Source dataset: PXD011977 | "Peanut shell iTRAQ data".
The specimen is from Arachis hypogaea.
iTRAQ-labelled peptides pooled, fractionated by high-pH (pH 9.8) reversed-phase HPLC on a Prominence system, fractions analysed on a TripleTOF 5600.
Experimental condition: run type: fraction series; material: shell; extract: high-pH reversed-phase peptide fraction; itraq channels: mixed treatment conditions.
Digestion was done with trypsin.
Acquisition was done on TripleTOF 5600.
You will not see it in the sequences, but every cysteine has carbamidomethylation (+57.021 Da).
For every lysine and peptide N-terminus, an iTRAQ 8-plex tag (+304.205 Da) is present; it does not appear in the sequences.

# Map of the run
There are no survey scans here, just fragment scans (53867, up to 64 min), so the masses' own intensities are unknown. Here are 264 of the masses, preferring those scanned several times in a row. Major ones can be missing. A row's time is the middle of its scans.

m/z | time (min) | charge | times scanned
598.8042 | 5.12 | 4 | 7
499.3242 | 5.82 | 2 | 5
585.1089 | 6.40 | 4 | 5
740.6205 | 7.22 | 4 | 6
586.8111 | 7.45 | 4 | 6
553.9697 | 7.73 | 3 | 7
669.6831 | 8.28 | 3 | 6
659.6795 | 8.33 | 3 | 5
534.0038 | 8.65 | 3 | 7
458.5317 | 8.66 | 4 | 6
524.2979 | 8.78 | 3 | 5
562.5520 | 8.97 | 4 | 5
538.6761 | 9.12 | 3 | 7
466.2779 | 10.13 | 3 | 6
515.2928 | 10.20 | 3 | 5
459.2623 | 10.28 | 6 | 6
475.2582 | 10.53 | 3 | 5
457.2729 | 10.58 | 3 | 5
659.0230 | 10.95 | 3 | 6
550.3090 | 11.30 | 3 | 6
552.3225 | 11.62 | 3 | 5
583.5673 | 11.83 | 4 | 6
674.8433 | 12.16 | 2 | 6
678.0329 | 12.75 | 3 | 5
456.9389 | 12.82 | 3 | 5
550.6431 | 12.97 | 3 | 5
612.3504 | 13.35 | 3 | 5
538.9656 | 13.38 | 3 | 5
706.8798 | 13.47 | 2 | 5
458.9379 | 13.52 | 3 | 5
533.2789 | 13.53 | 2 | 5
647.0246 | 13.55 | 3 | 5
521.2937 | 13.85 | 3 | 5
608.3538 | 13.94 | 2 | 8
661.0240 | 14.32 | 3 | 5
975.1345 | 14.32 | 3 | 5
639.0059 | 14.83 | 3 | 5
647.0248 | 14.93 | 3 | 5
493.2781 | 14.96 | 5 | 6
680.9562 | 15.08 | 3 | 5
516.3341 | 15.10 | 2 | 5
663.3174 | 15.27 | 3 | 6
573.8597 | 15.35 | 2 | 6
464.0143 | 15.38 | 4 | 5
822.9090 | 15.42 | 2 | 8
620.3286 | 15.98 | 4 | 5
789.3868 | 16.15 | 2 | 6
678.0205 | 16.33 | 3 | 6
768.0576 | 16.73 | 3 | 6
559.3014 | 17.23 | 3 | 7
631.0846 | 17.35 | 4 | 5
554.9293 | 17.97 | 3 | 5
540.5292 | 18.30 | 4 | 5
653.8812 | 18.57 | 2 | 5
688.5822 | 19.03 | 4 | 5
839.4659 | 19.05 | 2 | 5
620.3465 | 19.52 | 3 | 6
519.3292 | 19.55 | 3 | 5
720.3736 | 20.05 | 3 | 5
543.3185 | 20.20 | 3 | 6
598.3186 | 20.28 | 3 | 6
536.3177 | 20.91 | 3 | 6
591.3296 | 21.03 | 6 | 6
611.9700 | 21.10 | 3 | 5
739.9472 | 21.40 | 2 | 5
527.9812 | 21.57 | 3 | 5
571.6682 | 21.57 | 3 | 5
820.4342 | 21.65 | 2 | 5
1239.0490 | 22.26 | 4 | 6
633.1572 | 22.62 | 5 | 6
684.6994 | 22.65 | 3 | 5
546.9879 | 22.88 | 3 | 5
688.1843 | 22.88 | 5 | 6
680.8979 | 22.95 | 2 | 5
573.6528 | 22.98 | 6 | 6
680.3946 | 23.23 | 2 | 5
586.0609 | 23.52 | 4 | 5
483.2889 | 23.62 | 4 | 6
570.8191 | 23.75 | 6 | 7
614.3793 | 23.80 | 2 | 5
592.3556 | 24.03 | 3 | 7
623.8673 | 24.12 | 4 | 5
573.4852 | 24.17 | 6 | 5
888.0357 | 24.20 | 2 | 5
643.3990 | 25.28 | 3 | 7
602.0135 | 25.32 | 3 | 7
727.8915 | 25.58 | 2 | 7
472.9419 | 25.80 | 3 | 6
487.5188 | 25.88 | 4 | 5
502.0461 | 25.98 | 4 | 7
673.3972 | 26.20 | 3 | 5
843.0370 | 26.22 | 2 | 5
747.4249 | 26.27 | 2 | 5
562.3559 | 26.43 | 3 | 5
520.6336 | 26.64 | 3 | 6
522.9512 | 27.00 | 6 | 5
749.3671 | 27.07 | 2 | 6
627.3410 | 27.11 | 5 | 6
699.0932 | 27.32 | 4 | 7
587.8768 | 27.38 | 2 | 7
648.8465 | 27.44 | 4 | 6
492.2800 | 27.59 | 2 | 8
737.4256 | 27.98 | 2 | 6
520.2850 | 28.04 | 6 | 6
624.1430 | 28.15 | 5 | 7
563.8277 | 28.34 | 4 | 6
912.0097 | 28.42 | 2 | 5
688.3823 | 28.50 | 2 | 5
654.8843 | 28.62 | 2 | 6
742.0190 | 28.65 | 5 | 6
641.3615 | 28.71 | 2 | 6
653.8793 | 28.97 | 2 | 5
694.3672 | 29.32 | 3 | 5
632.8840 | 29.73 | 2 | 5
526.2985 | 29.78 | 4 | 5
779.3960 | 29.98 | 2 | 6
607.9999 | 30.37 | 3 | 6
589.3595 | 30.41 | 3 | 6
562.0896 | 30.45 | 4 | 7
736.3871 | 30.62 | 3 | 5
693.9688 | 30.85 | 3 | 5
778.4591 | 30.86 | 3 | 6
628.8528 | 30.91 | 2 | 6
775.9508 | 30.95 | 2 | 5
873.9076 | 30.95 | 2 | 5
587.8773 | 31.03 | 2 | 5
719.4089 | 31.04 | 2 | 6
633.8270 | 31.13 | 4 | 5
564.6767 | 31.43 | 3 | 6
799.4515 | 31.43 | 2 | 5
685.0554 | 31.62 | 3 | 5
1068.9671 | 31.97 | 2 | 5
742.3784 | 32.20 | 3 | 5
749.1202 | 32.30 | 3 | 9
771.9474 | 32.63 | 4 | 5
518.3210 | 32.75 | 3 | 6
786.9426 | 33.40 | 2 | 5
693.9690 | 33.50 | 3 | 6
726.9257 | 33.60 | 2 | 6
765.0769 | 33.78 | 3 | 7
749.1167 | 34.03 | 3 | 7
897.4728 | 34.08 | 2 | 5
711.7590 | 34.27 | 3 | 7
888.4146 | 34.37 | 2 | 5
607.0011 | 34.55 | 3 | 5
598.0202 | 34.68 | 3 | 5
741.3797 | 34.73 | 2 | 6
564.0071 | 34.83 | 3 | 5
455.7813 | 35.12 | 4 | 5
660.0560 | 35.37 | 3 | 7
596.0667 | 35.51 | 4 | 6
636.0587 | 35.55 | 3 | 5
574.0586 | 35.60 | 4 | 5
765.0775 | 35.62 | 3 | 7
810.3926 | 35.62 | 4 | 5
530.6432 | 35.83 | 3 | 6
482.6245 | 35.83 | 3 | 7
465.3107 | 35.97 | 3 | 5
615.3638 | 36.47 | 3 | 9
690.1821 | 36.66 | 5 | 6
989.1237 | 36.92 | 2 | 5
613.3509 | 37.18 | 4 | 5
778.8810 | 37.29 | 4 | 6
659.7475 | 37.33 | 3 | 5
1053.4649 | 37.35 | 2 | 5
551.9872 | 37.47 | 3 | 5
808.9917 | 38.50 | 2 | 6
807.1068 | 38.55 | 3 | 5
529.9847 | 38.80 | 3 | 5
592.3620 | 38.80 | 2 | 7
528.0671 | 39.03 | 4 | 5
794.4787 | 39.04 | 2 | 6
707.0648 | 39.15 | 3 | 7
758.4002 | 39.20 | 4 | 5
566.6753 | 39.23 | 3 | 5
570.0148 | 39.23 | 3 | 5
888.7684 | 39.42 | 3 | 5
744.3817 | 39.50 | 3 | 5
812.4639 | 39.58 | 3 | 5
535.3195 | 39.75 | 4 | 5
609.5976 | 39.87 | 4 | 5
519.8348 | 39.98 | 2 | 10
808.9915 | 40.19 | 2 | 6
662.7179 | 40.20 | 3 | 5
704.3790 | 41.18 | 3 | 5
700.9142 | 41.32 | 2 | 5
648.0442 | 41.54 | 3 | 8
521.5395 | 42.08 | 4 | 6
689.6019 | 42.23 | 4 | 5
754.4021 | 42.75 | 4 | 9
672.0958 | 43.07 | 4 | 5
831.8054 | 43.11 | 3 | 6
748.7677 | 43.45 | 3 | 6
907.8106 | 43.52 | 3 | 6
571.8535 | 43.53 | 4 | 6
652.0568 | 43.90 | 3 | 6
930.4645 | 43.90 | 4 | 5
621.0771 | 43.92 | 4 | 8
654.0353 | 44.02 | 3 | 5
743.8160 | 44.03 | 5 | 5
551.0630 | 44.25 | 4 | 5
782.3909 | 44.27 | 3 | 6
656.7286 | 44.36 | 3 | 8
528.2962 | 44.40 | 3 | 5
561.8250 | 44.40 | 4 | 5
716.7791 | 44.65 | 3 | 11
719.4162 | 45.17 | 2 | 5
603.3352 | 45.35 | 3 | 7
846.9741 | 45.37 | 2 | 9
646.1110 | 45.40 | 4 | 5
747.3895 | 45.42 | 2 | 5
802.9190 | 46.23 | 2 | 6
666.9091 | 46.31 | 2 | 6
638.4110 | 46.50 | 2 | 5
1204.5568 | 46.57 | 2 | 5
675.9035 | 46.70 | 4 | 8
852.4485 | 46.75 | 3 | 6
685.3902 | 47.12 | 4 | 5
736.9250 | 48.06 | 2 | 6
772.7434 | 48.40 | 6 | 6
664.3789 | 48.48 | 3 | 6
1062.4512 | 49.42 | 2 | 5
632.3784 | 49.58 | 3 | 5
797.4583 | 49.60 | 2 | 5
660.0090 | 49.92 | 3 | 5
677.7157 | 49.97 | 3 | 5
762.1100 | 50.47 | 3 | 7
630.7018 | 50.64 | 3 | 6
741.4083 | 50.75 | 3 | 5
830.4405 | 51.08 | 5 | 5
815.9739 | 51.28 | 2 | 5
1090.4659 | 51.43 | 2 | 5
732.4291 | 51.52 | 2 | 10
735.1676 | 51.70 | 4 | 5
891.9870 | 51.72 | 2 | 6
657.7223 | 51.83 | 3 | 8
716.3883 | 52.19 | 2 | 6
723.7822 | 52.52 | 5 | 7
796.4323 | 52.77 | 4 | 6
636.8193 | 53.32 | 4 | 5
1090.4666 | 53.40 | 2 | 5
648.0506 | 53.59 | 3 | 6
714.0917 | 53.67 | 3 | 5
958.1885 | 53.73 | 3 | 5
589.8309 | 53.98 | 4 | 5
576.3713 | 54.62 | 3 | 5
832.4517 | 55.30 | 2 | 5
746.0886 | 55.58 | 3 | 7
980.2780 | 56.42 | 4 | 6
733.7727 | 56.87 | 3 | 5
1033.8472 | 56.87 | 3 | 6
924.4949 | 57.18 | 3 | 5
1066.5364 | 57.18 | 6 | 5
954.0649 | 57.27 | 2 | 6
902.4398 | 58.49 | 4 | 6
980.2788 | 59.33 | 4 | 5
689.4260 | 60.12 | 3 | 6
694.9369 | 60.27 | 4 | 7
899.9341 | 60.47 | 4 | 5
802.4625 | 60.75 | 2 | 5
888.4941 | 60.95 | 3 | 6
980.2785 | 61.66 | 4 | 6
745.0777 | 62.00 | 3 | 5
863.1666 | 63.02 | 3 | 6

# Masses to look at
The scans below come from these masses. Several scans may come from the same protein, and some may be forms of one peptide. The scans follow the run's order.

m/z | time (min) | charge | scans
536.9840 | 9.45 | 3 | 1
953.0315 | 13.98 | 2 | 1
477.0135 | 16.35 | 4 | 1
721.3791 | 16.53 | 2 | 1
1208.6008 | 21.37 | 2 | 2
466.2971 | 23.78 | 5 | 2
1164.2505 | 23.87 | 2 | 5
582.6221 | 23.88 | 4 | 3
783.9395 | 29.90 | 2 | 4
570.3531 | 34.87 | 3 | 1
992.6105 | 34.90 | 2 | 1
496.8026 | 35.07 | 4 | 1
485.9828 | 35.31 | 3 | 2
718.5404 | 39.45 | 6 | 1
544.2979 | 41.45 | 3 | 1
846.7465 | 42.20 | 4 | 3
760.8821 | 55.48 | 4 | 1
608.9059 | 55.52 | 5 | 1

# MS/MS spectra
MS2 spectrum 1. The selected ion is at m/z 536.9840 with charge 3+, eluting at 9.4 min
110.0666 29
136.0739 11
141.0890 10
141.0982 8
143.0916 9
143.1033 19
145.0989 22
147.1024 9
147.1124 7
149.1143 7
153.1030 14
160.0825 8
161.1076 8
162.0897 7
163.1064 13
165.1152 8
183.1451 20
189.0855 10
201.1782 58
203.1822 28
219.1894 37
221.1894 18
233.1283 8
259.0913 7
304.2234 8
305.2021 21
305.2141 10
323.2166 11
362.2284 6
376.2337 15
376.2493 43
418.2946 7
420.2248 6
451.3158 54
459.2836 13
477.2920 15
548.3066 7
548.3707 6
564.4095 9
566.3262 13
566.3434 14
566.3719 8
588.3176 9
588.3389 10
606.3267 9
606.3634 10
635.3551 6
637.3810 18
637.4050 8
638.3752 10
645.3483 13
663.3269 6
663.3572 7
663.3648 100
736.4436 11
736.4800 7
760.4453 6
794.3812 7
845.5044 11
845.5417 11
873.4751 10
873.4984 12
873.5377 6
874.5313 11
First choice: ATEGPIVADK (99%)
Protein: proteasome endopeptidase complex (Ahy_A05g023278, A0A445D336)
Identified fragments: 451.3158: y1 +K, 566.3434: y2 +D, 637.3810: y3 +A, 736.4436: y4 +V, 376.2493: b1 +A, 477.2920: b2 +T, 663.3648: b4 +EG, 873.4984: b6 +PI, 459.2836: b2-H2O, 588.3389: b3-H2O, 645.3483: b4-H2O, 845.5044: a6, 305.2141: whole tag

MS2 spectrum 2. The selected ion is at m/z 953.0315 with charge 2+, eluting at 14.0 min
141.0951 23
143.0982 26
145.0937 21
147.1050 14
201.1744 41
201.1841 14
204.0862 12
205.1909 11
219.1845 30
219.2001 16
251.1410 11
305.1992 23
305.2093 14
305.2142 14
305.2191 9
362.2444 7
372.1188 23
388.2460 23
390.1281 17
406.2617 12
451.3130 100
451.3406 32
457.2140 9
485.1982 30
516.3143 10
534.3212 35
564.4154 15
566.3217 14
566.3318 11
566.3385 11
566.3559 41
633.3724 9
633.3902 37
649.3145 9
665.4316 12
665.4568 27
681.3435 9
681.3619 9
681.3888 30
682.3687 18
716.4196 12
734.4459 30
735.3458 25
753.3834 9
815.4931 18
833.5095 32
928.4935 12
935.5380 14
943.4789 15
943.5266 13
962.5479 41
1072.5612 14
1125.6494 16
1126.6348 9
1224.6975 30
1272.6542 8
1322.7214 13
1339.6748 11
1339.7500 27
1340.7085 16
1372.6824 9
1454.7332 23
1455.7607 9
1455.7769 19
First choice: TQVTVEYVN[+0.9840]DK (98%)
Protein: S-adenosylmethionine synthase (Ahy_A01g000520, A0A445EKE3)
Identified fragments: 451.3130: y1 +K, 566.3385: y2 +D, 681.3619: y3 +N[+0.9840], 1072.5612: y6 +EYV, 1272.6542: y8 +TV, 406.2617: b1 +T, 534.3212: b2 +Q, 633.3902: b3 +V, 734.4459: b4 +T, 833.5095: b5 +V, 962.5479: b6 +E, 1224.6975: b8 +YV, 1454.7332: b10 +N[+0.9840]D, 516.3143: b2-H2O, 716.4196: b4-H2O, 815.4931: b5-H2O, 305.2142: whole tag

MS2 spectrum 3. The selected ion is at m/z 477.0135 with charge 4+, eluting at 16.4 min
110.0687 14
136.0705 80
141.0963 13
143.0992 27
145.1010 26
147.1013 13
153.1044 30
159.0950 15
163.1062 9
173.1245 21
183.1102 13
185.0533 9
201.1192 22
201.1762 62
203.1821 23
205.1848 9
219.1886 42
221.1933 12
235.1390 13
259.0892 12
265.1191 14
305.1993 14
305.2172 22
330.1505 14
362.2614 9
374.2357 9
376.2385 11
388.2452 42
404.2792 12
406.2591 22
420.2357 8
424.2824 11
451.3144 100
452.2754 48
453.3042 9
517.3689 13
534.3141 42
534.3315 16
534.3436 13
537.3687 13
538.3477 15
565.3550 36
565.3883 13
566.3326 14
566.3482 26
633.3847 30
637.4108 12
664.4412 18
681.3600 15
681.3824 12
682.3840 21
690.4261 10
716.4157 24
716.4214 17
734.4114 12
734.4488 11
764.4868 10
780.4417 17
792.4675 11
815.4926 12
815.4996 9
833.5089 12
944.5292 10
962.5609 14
Same neutral mass as scan 2, in a different charge state, but 2 min later. Recurring here: scan 2's b1, b2, b3, b4, b5, b6, y1 and y2.
First choice: TQVTVEYVN[+0.9840]DK (98%)
Protein: S-adenosylmethionine synthase (Ahy_A01g000520, A0A445EKE3)
Identified fragments: 451.3144: y1 +K, 566.3482: y2 +D, 681.3824: y3 +N[+0.9840], 780.4417: y4 +V, 406.2591: b1 +T, 534.3141: b2 +Q, 633.3847: b3 +V, 734.4488: b4 +T, 833.5089: b5 +V, 962.5609: b6 +E, 716.4214: b4-H2O, 815.4926: b5-H2O, 944.5292: b6-H2O

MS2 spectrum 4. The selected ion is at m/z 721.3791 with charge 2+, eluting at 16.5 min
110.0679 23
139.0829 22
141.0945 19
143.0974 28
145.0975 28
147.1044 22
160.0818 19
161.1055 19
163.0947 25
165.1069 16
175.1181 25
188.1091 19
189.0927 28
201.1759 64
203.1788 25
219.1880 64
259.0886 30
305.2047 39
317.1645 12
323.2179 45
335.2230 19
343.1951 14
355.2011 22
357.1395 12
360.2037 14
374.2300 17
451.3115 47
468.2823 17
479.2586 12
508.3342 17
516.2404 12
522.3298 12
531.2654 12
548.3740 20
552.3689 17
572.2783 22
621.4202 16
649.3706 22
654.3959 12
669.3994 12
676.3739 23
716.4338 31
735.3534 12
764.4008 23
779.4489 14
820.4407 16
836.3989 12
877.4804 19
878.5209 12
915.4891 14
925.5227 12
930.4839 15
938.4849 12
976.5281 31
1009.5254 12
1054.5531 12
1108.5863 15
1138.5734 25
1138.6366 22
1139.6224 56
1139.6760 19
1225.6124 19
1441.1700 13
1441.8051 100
First choice: unassigned

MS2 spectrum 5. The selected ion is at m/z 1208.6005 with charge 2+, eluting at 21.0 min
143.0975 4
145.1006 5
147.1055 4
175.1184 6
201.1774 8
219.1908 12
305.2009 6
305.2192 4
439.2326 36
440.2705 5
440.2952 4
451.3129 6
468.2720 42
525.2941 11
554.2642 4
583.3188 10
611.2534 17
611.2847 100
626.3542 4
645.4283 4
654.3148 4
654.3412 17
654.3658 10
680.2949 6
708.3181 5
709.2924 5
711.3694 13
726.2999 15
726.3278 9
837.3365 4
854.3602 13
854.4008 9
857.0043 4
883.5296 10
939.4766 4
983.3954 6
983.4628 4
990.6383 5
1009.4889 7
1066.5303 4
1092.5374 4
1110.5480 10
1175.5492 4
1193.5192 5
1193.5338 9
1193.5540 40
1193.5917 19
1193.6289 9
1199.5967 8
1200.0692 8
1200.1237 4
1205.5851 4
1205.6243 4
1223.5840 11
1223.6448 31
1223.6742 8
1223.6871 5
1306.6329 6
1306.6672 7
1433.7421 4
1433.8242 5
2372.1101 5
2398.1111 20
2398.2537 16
First choice: YGEGPSNTLPLEQN[+0.9840]GDYTR (99%)
Protein: Nucleoside phosphorylase domain-containing protein (Ahy_B10g104911, A0A444X720)
Identified fragments: 175.1184: y1 +R, 439.2326: y3 +YT, 554.2642: y4 +D, 611.2847: y5 +G, 726.2999: y6 +N[+0.9840], 854.3602: y7 +Q, 983.3954: y8 +E, 1193.5338: y10 +PL, 1306.6329: y11 +L, 468.2720: b1 +Y, 525.2941: b2 +G, 654.3412: b3 +E, 711.3694: b4 +G, 1009.4889: b7 +PSN, 1110.5480: b8 +T, 1223.6448: b9 +L, 1433.7421: b11 +PL, 709.2924: y6-NH3, 837.3365: y7-NH3, 1175.5492: y10-H2O, 1092.5374: b8-H2O, 1205.6243: b9-H2O, 626.3542: a3, 1199.5967: parent-H2O(2+), 1200.0692: parent-NH3(2+)

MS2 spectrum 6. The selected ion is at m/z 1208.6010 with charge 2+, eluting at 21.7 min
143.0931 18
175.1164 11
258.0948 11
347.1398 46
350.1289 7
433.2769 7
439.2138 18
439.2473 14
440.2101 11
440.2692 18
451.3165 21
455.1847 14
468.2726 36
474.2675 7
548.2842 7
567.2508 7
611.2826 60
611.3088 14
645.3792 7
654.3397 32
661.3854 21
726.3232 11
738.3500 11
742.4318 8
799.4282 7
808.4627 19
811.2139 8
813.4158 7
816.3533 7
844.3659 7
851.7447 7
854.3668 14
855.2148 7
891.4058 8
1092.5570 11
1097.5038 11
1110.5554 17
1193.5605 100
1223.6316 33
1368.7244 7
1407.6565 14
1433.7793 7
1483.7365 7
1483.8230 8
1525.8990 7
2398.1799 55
The same precursor as scan 5. Recurring here: that scan's b1, b3, b8, b9, y1, y5, y7 and y10.
First choice: YGEGPSNTLPLEQN[+0.9840]GDYTR (99%)
Protein: Nucleoside phosphorylase domain-containing protein (Ahy_B10g104911, A0A444X720)
Identified fragments: 175.1164: y1 +R, 611.2826: y5, 726.3232: y6 +N[+0.9840], 854.3668: y7 +Q, 1193.5605: y10 +PLE, 1407.6565: y12 +TL, 468.2726: b1 +Y, 654.3397: b3 +GE, 1110.5554: b8, 1223.6316: b9 +L, 1433.7793: b11 +PL

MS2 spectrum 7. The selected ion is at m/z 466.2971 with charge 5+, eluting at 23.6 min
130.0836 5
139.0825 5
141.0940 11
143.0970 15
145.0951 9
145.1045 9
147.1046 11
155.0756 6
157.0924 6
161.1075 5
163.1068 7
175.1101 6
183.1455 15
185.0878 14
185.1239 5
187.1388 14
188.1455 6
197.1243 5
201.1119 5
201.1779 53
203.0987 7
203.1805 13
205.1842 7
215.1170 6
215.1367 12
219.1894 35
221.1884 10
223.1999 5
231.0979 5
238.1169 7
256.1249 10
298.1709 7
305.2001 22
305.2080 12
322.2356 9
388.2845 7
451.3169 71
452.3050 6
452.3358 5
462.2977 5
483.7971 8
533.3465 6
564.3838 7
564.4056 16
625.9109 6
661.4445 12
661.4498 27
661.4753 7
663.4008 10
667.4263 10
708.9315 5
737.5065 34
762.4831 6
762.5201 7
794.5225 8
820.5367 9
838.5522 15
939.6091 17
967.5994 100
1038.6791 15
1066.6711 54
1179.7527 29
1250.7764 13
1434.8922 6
First choice: KTEVLATTITPLK (99%)
Protein: proteasome endopeptidase complex (Ahy_A05g023278, A0A445D336)
Identified fragments: 451.3169: y1 +K, 564.4056: y2 +L, 661.4498: y3 +P, 737.5065: b1 +K, 838.5522: b2 +T, 967.5994: b3 +E, 1066.6711: b4 +V, 1179.7527: b5 +L, 1250.7764: b6 +A, 625.9109: b6(2+), 820.5367: b2-H2O, 667.4263: b7-H2O(2+), 1434.8922: b8-H2O, 939.6091: a3, 1038.6791: a4, 215.1367: internal-TI, 231.0979: internal-TE

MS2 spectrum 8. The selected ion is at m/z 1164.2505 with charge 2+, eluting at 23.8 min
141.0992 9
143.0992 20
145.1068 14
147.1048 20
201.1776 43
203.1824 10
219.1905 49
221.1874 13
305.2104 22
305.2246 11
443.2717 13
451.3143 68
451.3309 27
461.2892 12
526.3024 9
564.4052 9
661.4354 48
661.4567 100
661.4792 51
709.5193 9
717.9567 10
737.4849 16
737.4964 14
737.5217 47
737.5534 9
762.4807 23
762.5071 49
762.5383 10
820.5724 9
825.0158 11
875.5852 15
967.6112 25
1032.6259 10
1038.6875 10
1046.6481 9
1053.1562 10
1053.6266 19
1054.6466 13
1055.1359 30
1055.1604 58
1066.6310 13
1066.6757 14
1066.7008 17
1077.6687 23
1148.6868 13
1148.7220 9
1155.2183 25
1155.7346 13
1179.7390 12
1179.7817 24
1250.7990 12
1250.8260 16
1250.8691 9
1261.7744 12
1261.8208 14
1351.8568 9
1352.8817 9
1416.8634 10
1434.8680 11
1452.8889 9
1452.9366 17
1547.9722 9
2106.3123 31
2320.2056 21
The same neutral mass as scan 7, in a different charge state and at about the same time. Shared peaks include scan 7's b1, b3, b4, b5, b6, y1, y2 and y3.
First choice: KTEVLATTITPLK (99%)
Protein: proteasome endopeptidase complex (Ahy_A05g023278, A0A445D336)
Identified fragments: 451.3143: y1 +K, 564.4052: y2 +L, 661.4567: y3 +P, 762.5071: y4 +T, 875.5852: y5 +I, 1077.6687: y7 +TT, 1148.7220: y8 +A, 1261.8208: y9 +L, 737.5217: b1 +K, 967.6112: b3 +TE, 1066.6757: b4 +V, 1179.7390: b5 +L, 1250.7990: b6 +A, 1351.8568: b7 +T, 1452.8889: b8 +T, 1434.8680: b8-H2O, 717.9567: b8-H2O(2+), 1547.9722: b9-H2O, 825.0158: b10-H2O(2+), 709.5193: a1, 1038.6875: a4, 1155.2183: parent-H2O(2+), 1155.7346: parent-NH3(2+)

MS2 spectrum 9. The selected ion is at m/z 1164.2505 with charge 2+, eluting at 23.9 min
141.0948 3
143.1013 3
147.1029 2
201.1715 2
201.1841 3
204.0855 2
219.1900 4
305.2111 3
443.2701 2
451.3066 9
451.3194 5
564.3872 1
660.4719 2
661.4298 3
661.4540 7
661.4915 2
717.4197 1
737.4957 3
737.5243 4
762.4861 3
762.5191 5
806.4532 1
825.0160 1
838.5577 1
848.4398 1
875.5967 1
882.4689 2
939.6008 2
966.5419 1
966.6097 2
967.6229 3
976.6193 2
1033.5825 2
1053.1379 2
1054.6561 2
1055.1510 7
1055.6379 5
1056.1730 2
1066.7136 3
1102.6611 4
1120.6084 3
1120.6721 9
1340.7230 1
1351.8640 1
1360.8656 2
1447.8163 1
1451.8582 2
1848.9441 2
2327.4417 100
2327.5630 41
Same precursor as scan 8 and at about the same time. Shared peaks include that scan's b1, b7, y1, y3 and y5.
First choice: KTEVLATTITPLK (90%)
Protein: proteasome endopeptidase complex (Ahy_A05g023278, A0A445D336)
Identified fragments: 451.3194: y1 +K, 661.4540: y3 +PL, 875.5967: y5 +IT, 976.6193: y6 +T, 1360.8656: y10, 737.5243: b1 +K, 838.5577: b2 +T, 1351.8640: b7, 825.0160: b10-H2O(2+), 939.6008: a3, 305.2111: whole tag

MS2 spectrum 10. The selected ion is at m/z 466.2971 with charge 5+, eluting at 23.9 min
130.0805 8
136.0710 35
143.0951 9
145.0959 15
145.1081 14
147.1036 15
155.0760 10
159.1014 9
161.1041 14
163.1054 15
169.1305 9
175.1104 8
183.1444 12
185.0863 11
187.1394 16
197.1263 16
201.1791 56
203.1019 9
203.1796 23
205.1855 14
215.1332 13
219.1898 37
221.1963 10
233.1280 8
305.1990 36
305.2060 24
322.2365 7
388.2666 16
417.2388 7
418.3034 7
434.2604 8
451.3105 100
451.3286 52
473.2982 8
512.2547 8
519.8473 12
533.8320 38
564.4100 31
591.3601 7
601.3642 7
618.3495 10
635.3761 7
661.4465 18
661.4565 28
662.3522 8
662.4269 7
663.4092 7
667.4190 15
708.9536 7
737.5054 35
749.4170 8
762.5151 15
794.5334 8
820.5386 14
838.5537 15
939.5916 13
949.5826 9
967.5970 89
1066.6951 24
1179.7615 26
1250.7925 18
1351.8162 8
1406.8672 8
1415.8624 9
Same precursor as scan 7 and at about the same time. Recurring here: scan 7's b1, b2, b3, b5, b6, y1, y2 and y3.
First choice: KTEVLATTITPLK (99%)
Protein: proteasome endopeptidase complex (Ahy_A05g023278, A0A445D336)
Identified fragments: 451.3105: y1 +K, 564.4100: y2 +L, 661.4565: y3 +P, 762.5151: y4 +T, 737.5054: b1 +K, 838.5537: b2 +T, 967.5970: b3 +E, 533.8320: b4(2+) +V, 1179.7615: b5 +L, 1250.7925: b6 +A, 1351.8162: b7 +T, 820.5386: b2-H2O, 949.5826: b3-H2O, 667.4190: b7-H2O(2+), 939.5916: a3

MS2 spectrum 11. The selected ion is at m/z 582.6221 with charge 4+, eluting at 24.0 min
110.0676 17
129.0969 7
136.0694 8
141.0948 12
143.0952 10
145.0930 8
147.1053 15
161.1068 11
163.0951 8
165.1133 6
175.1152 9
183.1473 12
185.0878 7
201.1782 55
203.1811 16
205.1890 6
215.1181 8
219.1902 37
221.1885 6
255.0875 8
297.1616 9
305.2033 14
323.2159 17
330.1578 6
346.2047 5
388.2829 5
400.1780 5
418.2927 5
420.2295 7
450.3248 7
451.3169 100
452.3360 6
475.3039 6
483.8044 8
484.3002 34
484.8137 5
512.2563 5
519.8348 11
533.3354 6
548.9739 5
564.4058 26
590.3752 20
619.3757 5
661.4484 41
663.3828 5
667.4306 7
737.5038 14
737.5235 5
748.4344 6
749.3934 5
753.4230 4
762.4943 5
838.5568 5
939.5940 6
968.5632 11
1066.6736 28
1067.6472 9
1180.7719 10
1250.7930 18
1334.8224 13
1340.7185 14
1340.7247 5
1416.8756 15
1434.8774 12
Same neutral mass as scan 7, in a different charge state and at about the same time. Recurring here: scan 7's b1, b2, b4, b6, y1, y2 and y3.
First choice: KTEVLATTITPLK (99%)
Protein: proteasome endopeptidase complex (Ahy_A05g023278, A0A445D336)
Identified fragments: 451.3169: y1 +K, 564.4058: y2 +L, 661.4484: y3 +P, 762.4943: y4 +T, 737.5038: b1 +K, 838.5568: b2 +T, 484.3002: b3(2+) +E, 1066.6736: b4 +V, 590.3752: b5(2+) +L, 1250.7930: b6 +A, 475.3039: b3-H2O(2+), 1334.8224: b7-NH3, 667.4306: b7-H2O(2+), 1434.8774: b8-H2O, 939.5940: a3

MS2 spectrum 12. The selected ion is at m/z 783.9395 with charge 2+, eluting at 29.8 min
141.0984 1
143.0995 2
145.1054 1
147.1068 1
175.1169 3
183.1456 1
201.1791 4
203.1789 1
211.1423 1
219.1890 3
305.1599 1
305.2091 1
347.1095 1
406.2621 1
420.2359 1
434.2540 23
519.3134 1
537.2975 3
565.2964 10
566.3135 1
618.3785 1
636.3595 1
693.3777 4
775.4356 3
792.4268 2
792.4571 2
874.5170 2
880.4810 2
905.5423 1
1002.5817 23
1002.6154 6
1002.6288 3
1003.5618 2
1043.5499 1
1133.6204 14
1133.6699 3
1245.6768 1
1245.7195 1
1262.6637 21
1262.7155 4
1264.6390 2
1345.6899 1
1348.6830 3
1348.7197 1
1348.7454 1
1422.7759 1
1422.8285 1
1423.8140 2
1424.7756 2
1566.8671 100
First choice: EMPIVGGSGLFR (70%); else EMPIVGGTGVFR (5%)
More than one peptide fits the precursor and some of the fragments.
Identified fragments (first sequence): 175.1169: y1 +R, 693.3777: y7, 792.4268: y8 +V, 1002.5817: y10 +PI, 1133.6204: y11 +M, 434.2540: b1 +E, 565.2964: b2 +M, 775.4356: b4 +PI, 874.5170: b5 +V, 1245.6768: b10, 305.1599: y2-NH3, 406.2621: a1, 537.2975: a2, 1566.8671: parent

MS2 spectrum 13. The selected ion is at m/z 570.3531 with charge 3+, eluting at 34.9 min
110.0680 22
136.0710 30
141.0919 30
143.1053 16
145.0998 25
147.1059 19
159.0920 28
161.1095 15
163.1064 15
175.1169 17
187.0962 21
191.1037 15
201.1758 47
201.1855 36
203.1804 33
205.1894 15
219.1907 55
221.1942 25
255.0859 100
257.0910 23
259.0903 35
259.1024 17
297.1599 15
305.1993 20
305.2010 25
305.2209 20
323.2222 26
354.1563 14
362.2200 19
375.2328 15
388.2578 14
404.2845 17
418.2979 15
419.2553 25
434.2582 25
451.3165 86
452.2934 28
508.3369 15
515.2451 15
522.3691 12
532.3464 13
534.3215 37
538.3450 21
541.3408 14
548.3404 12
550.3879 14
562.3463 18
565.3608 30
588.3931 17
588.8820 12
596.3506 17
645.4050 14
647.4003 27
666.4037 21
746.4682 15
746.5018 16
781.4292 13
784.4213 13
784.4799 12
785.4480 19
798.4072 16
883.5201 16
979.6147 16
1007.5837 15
First choice: TQLVVDALNK (60%)
Protein: Uncharacterized protein (Ahy_B03g062947, A0A444ZVV0), if the peptide is right
Identified fragments: 451.3165: y1 +K, 565.3608: y2 +N, 534.3215: b2 +TQ, 647.4003: b3 +L, 746.4682: b4 +V

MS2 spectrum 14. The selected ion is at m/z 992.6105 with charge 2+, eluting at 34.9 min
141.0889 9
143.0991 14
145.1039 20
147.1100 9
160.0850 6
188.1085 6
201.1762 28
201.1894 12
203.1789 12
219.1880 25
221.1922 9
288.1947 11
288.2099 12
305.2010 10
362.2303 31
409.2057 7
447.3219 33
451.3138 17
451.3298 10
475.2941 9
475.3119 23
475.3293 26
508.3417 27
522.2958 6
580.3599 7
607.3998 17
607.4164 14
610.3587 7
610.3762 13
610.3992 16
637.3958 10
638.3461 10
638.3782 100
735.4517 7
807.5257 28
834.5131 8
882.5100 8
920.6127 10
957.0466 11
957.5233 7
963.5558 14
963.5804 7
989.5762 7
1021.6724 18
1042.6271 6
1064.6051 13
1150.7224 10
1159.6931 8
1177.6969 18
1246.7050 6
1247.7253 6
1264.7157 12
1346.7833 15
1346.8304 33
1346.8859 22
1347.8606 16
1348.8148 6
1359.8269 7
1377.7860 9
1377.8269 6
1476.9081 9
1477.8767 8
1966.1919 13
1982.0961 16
First choice: GLYPVETISIVGK (99%)
Protein: Pyruvate kinase (Ahy_B09g098675, A0A444XSJ2)
Identified fragments: 451.3138: y1 +K, 508.3417: y2 +G, 607.3998: y3 +V, 807.5257: y5 +SI, 920.6127: y6 +I, 1021.6724: y7 +T, 1346.8304: y10 +PVE, 362.2303: b1 +G, 475.3119: b2 +L, 638.3782: b3 +Y, 834.5131: b5 +PV, 963.5558: b6 +E, 1064.6051: b7 +T, 1177.6969: b8 +I, 1264.7157: b9 +S, 1377.7860: b10 +I, 1246.7050: b9-H2O, 447.3219: a2, 610.3762: a3

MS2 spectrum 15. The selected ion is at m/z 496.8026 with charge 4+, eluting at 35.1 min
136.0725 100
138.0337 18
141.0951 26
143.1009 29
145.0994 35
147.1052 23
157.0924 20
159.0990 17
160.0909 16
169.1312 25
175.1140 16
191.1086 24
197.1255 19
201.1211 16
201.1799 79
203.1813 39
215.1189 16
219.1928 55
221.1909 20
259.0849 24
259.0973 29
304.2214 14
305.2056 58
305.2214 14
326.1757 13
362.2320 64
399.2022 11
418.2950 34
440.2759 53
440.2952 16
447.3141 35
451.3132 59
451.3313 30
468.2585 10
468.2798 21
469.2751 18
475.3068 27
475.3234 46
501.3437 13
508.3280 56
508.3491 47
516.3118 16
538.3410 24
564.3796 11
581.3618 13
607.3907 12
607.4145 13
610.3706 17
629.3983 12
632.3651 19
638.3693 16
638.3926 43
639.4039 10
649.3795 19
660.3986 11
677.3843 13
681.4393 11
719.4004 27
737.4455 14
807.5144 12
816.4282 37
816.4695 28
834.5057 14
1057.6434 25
The same neutral mass as scan 14, in a different charge state and at about the same time. Recurring here: scan 14's b1, b2, b3, b5, y1, y2, y3 and y5.
First choice: GLYPVETISIVGK (99%)
Protein: Pyruvate kinase (Ahy_B09g098675, A0A444XSJ2)
Identified fragments: 451.3132: y1 +K, 508.3491: y2 +G, 607.4145: y3 +V, 807.5144: y5 +SI, 362.2320: b1 +G, 475.3234: b2 +L, 638.3926: b3 +Y, 834.5057: b5 +PV

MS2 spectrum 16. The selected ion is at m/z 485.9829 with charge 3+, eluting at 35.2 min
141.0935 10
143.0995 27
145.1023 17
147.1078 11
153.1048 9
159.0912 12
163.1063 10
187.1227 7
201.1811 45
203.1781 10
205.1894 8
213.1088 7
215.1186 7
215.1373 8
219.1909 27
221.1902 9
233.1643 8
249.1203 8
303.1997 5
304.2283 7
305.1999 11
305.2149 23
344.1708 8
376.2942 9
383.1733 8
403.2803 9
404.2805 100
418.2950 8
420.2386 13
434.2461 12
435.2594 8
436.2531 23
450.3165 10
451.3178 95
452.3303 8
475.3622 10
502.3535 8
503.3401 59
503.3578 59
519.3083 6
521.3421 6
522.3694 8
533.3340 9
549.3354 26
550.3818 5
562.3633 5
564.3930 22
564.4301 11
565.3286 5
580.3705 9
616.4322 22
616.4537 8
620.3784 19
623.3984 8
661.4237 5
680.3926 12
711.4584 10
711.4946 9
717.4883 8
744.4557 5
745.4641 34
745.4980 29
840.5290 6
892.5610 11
First choice: VVIEFIK (50%); else VVIEFLK (50%)
The sequence fits with Ile and with Leu.
Protein: Nucleoside phosphorylase domain-containing protein (Ahy_B10g104911, A0A444X720)
Identified fragments (first sequence): 451.3178: y1 +K, 564.3930: y2 +I, 711.4584: y3 +F, 840.5290: y4 +E, 404.2805: b1 +V, 503.3578: b2 +V, 616.4322: b3 +I, 745.4641: b4 +E, 892.5610: b5 +F, 475.3622: a2, 305.2149: whole tag

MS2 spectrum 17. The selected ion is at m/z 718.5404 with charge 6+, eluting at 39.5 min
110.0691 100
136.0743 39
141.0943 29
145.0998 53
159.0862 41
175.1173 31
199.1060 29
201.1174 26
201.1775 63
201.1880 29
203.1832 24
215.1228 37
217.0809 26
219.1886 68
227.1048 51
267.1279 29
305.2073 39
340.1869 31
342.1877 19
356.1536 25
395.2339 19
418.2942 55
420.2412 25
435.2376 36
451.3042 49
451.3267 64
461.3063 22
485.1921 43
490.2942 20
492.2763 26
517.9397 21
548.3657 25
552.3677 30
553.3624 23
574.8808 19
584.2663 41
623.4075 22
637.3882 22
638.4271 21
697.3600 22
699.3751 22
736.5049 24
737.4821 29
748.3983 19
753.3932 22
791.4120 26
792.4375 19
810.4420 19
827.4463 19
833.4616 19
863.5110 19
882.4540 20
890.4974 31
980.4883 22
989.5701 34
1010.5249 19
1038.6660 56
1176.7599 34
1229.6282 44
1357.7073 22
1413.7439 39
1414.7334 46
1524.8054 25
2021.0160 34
First choice: RPEEIGAGDQGHMFGYATDETPELMPLSHVLATK (60%)
Protein: S-adenosylmethionine synthase (Ahy_A01g000520, A0A445EKE3), if the peptide is right
Identified fragments: 451.3267: y1 +K, 552.3677: y2 +T, 623.4075: y3 +A, 736.5049: y4 +L, 461.3063: b1 +R, 1229.6282: b9, 1357.7073: b10 +Q, 1414.7334: b11 +G, 517.9397: b12(3+) +H, 110.0691: imm(H), 136.0743: imm(Y)

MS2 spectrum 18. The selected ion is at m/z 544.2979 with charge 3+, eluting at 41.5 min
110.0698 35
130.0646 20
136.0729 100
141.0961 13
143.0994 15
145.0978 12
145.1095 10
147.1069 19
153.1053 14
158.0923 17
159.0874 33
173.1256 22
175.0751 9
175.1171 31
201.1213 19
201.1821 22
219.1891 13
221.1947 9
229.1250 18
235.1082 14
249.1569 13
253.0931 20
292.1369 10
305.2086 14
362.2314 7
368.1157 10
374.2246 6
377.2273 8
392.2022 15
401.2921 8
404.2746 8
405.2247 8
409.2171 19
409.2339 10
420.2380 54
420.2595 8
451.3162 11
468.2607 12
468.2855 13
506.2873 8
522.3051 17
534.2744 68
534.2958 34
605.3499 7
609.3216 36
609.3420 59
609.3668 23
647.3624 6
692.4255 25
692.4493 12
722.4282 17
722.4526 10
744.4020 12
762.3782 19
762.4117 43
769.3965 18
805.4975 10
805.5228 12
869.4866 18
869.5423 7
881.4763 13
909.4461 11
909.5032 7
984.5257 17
First choice: N[+0.9840]NIDFLSLYAR (98%)
Protein: Pyruvate kinase (Ahy_B09g098675, A0A444XSJ2)
Identified fragments: 175.1171: y1 +R, 409.2171: y3 +YA, 522.3051: y4 +L, 609.3420: y5 +S, 722.4282: y6 +L, 869.4866: y7 +F, 984.5257: y8 +D, 420.2380: b1 +N[+0.9840], 534.2744: b2 +N, 647.3624: b3 +I, 909.4461: b5 +DF, 158.0923: y1-NH3, 229.1250: y2-NH3, 506.2873: a2, 136.0729: imm(Y)

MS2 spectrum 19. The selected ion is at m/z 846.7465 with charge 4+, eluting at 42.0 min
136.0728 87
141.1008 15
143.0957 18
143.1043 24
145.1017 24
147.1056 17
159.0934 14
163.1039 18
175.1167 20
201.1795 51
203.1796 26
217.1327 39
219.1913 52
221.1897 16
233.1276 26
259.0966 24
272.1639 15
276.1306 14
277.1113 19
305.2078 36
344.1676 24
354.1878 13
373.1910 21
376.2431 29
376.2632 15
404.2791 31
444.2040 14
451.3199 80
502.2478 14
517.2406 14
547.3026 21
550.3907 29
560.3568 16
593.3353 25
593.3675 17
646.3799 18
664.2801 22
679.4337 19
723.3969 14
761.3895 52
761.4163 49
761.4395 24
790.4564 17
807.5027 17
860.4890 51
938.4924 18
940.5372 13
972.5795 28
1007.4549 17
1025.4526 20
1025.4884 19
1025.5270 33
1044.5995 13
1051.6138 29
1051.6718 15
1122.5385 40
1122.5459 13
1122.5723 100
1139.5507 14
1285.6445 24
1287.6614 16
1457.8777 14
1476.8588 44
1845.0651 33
First choice: AGGGVDVPSKPLTGVIFEPFQEVK (99%)
Protein: Ferritin (Ahy_A02g006583, A0A445EA24)
Identified fragments: 451.3199: y1 +K, 550.3907: y2 +V, 679.4337: y3 +E, 807.5027: y4 +Q, 1051.6138: y6 +PF, 376.2431: b1 +A, 646.3799: b5, 761.4163: b6 +D, 860.4890: b7 +V, 1476.8588: b10 +PSK, 1845.0651: b14, 972.5795: b15(2+) +V, 790.4564: y4-NH3, 761.4395: y10-H2O(2+), 272.1639: internal-LTG, 373.1910: internal-PFQ

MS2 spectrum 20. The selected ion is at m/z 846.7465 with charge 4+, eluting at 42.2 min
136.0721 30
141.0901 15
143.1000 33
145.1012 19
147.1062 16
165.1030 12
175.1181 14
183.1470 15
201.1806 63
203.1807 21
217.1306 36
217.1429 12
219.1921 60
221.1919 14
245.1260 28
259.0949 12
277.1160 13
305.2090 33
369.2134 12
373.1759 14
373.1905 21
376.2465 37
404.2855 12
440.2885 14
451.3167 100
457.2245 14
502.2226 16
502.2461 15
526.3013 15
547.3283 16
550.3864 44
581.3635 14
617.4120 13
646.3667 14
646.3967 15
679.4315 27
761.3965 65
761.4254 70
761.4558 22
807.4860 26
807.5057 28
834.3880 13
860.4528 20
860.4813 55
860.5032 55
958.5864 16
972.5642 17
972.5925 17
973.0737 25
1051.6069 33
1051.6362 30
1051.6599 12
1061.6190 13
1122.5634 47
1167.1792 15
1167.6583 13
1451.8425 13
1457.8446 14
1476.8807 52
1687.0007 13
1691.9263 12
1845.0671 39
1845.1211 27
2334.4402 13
Same precursor as scan 19 and at about the same time. The peaks in common include scan 19's b10, b14, b15(2+), y1, y2, y3, y4 and y6.
First choice: AGGGVDVPSKPLTGVIFEPFQEVK (99%)
Protein: Ferritin (Ahy_A02g006583, A0A445EA24)
Identified fragments: 451.3167: y1 +K, 550.3864: y2 +V, 679.4315: y3 +E, 807.4860: y4 +Q, 1051.6069: y6 +PF, 526.3013: y6(2+), 376.2465: b1 +A, 761.3965: b6, 860.4813: b7 +V, 1476.8807: b10 +PSK, 1687.0007: b12 +PL, 1845.0671: b14 +TG, 972.5642: b15(2+) +V, 1167.1792: b18(2+) +IFE, 761.4254: y10-H2O(2+), 369.2134: internal-PLTG, 581.3635: internal-PLTGVI, 973.0737: b15(2+) 13C

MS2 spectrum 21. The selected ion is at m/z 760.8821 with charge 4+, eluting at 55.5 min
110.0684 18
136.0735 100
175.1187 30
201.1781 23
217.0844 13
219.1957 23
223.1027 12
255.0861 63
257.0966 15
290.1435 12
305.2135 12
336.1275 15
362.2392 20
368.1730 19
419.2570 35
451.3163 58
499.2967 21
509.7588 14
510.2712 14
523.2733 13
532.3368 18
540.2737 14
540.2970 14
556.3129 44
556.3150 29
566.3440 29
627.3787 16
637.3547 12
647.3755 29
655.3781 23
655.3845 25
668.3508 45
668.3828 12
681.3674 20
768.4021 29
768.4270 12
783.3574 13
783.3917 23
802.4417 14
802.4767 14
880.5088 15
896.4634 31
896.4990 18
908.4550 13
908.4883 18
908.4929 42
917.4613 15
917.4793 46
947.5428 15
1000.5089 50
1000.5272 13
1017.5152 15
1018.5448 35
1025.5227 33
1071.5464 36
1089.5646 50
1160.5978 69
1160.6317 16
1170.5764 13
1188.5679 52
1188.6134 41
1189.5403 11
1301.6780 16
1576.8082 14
First choice: GHGVFDTAAIMDGYLYELDQHLDR (99%)
Protein: Uncharacterized protein (Ahy_A06g030255, A0A445CVP0)
Identified fragments: 175.1187: y1 +R, 290.1435: y2 +D, 540.2970: y4 +HL, 668.3508: y5 +Q, 896.4634: y7 +LD, 1188.5679: y9 +YE, 362.2392: b1 +G, 499.2967: b2 +H, 556.3150: b3 +G, 655.3845: b4 +V, 802.4417: b5 +F, 917.4793: b6 +D, 1018.5448: b7 +T, 509.7588: b7(2+), 1089.5646: b8 +A, 1160.5978: b9 +A, 637.3547: b10(2+) +I, 1170.5764: y9-H2O, 1000.5089: b7-H2O, 1071.5464: b8-H2O, 217.0844: internal-DT, 110.0684: imm(H), 136.0735: imm(Y), 305.2135: whole tag

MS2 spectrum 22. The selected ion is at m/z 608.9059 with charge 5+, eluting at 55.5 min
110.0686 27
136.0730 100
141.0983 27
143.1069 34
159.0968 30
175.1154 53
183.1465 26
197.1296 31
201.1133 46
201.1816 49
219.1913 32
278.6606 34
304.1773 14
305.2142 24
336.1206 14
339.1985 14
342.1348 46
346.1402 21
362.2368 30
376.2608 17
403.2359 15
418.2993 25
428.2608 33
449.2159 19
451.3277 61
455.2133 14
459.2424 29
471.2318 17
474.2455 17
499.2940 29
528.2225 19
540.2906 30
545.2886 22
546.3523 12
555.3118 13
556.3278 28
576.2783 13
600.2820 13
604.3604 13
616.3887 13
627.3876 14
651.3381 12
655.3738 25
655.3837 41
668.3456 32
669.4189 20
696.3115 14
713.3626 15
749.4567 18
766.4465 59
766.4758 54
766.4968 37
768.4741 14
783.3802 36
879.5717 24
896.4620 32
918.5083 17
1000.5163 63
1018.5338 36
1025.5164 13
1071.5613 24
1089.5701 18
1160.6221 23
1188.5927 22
Same neutral mass as scan 21, at another charge and at about the same time. Shared peaks include scan 21's b4, b7, b8, b9, y4, y5, y7 and y9.
First choice: GHGVFDTAAIMDGYLYELDQHLDR (99%)
Protein: Uncharacterized protein (Ahy_A06g030255, A0A445CVP0)
Identified fragments: 403.2359: y3 +LDR, 540.2906: y4 +H, 668.3456: y5 +Q, 783.3802: y6 +D, 896.4620: y7 +L, 1025.5164: y8 +E, 1188.5927: y9 +Y, 651.3381: y10(2+) +L, 362.2368: b1 +G, 499.2940: b2 +H, 556.3278: b3 +G, 278.6606: b3(2+), 655.3837: b4 +V, 459.2424: b6(2+) +FD, 1018.5338: b7 +T, 1089.5701: b8 +A, 545.2886: b8(2+), 1160.6221: b9 +A, 1000.5163: b7-H2O, 1071.5613: b8-H2O, 627.3876: a4, 336.1206: internal-DGY, 110.0686: imm(H), 136.0730: imm(Y), 305.2142: whole tag

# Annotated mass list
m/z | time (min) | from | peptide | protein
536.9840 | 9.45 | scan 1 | ATEGPIVADK | proteasome endopeptidase complex (A0A445D336)
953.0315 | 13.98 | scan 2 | TQVTVEYVN[+0.9840]DK | S-adenosylmethionine synthase (A0A445EKE3)
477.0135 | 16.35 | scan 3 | TQVTVEYVN[+0.9840]DK | S-adenosylmethionine synthase (A0A445EKE3)
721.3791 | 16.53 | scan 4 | unknown | -
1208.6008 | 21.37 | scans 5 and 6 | YGEGPSNTLPLEQN[+0.9840]GDYTR | Nucleoside phosphorylase domain-containing protein (A0A444X720)
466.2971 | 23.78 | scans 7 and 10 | KTEVLATTITPLK | proteasome endopeptidase complex (A0A445D336)
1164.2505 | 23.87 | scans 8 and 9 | KTEVLATTITPLK | proteasome endopeptidase complex (A0A445D336)
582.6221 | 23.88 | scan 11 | KTEVLATTITPLK | proteasome endopeptidase complex (A0A445D336)
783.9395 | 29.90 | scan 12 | EMPIVGGSGLFR (uncertain) | -
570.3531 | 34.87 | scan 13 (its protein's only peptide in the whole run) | TQLVVDALNK (uncertain) | Uncharacterized protein (A0A444ZVV0), if the peptide is right (rests on one peptide)
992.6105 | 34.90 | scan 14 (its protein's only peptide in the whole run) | GLYPVETISIVGK | Pyruvate kinase (A0A444XSJ2) (rests on one peptide)
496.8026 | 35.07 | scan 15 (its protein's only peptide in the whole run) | GLYPVETISIVGK | Pyruvate kinase (A0A444XSJ2) (rests on one peptide)
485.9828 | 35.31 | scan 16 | VVIEFIK (I or L uncertain) | Nucleoside phosphorylase domain-containing protein (A0A444X720)
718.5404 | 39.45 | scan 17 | RPEEIGAGDQGHMFGYATDETPELMPLSHVLATK (uncertain) | S-adenosylmethionine synthase (A0A445EKE3), if the peptide is right
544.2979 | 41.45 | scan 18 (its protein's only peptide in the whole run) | N[+0.9840]NIDFLSLYAR | Pyruvate kinase (A0A444XSJ2) (rests on one peptide)
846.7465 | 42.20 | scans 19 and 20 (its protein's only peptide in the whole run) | AGGGVDVPSKPLTGVIFEPFQEVK | Ferritin (A0A445EA24) (rests on one peptide)
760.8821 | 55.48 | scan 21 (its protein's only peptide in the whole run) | GHGVFDTAAIMDGYLYELDQHLDR | Uncharacterized protein (A0A445CVP0) (rests on one peptide)
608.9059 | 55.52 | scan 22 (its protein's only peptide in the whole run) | GHGVFDTAAIMDGYLYELDQHLDR | Uncharacterized protein (A0A445CVP0) (rests on one peptide)

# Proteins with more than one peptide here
- Scans 1, 7, 8, 9, 10 and 11: 2 peptides of proteasome endopeptidase complex (Ahy_A05g023278, A0A445D336). These scans cover residues 74-83 and 262-274 of its 288 residues.
- Scans 5, 6 and 16: 2 peptides of Nucleoside phosphorylase domain-containing protein (Ahy_B10g104911, A0A444X720). These scans cover residues 154-172 and 339-345 of its 357 residues.
- Scans 14, 15 and 18: 2 peptides of Pyruvate kinase (Ahy_B09g098675, A0A444XSJ2). These scans cover residues 233-243 and 366-378 of its 540 residues.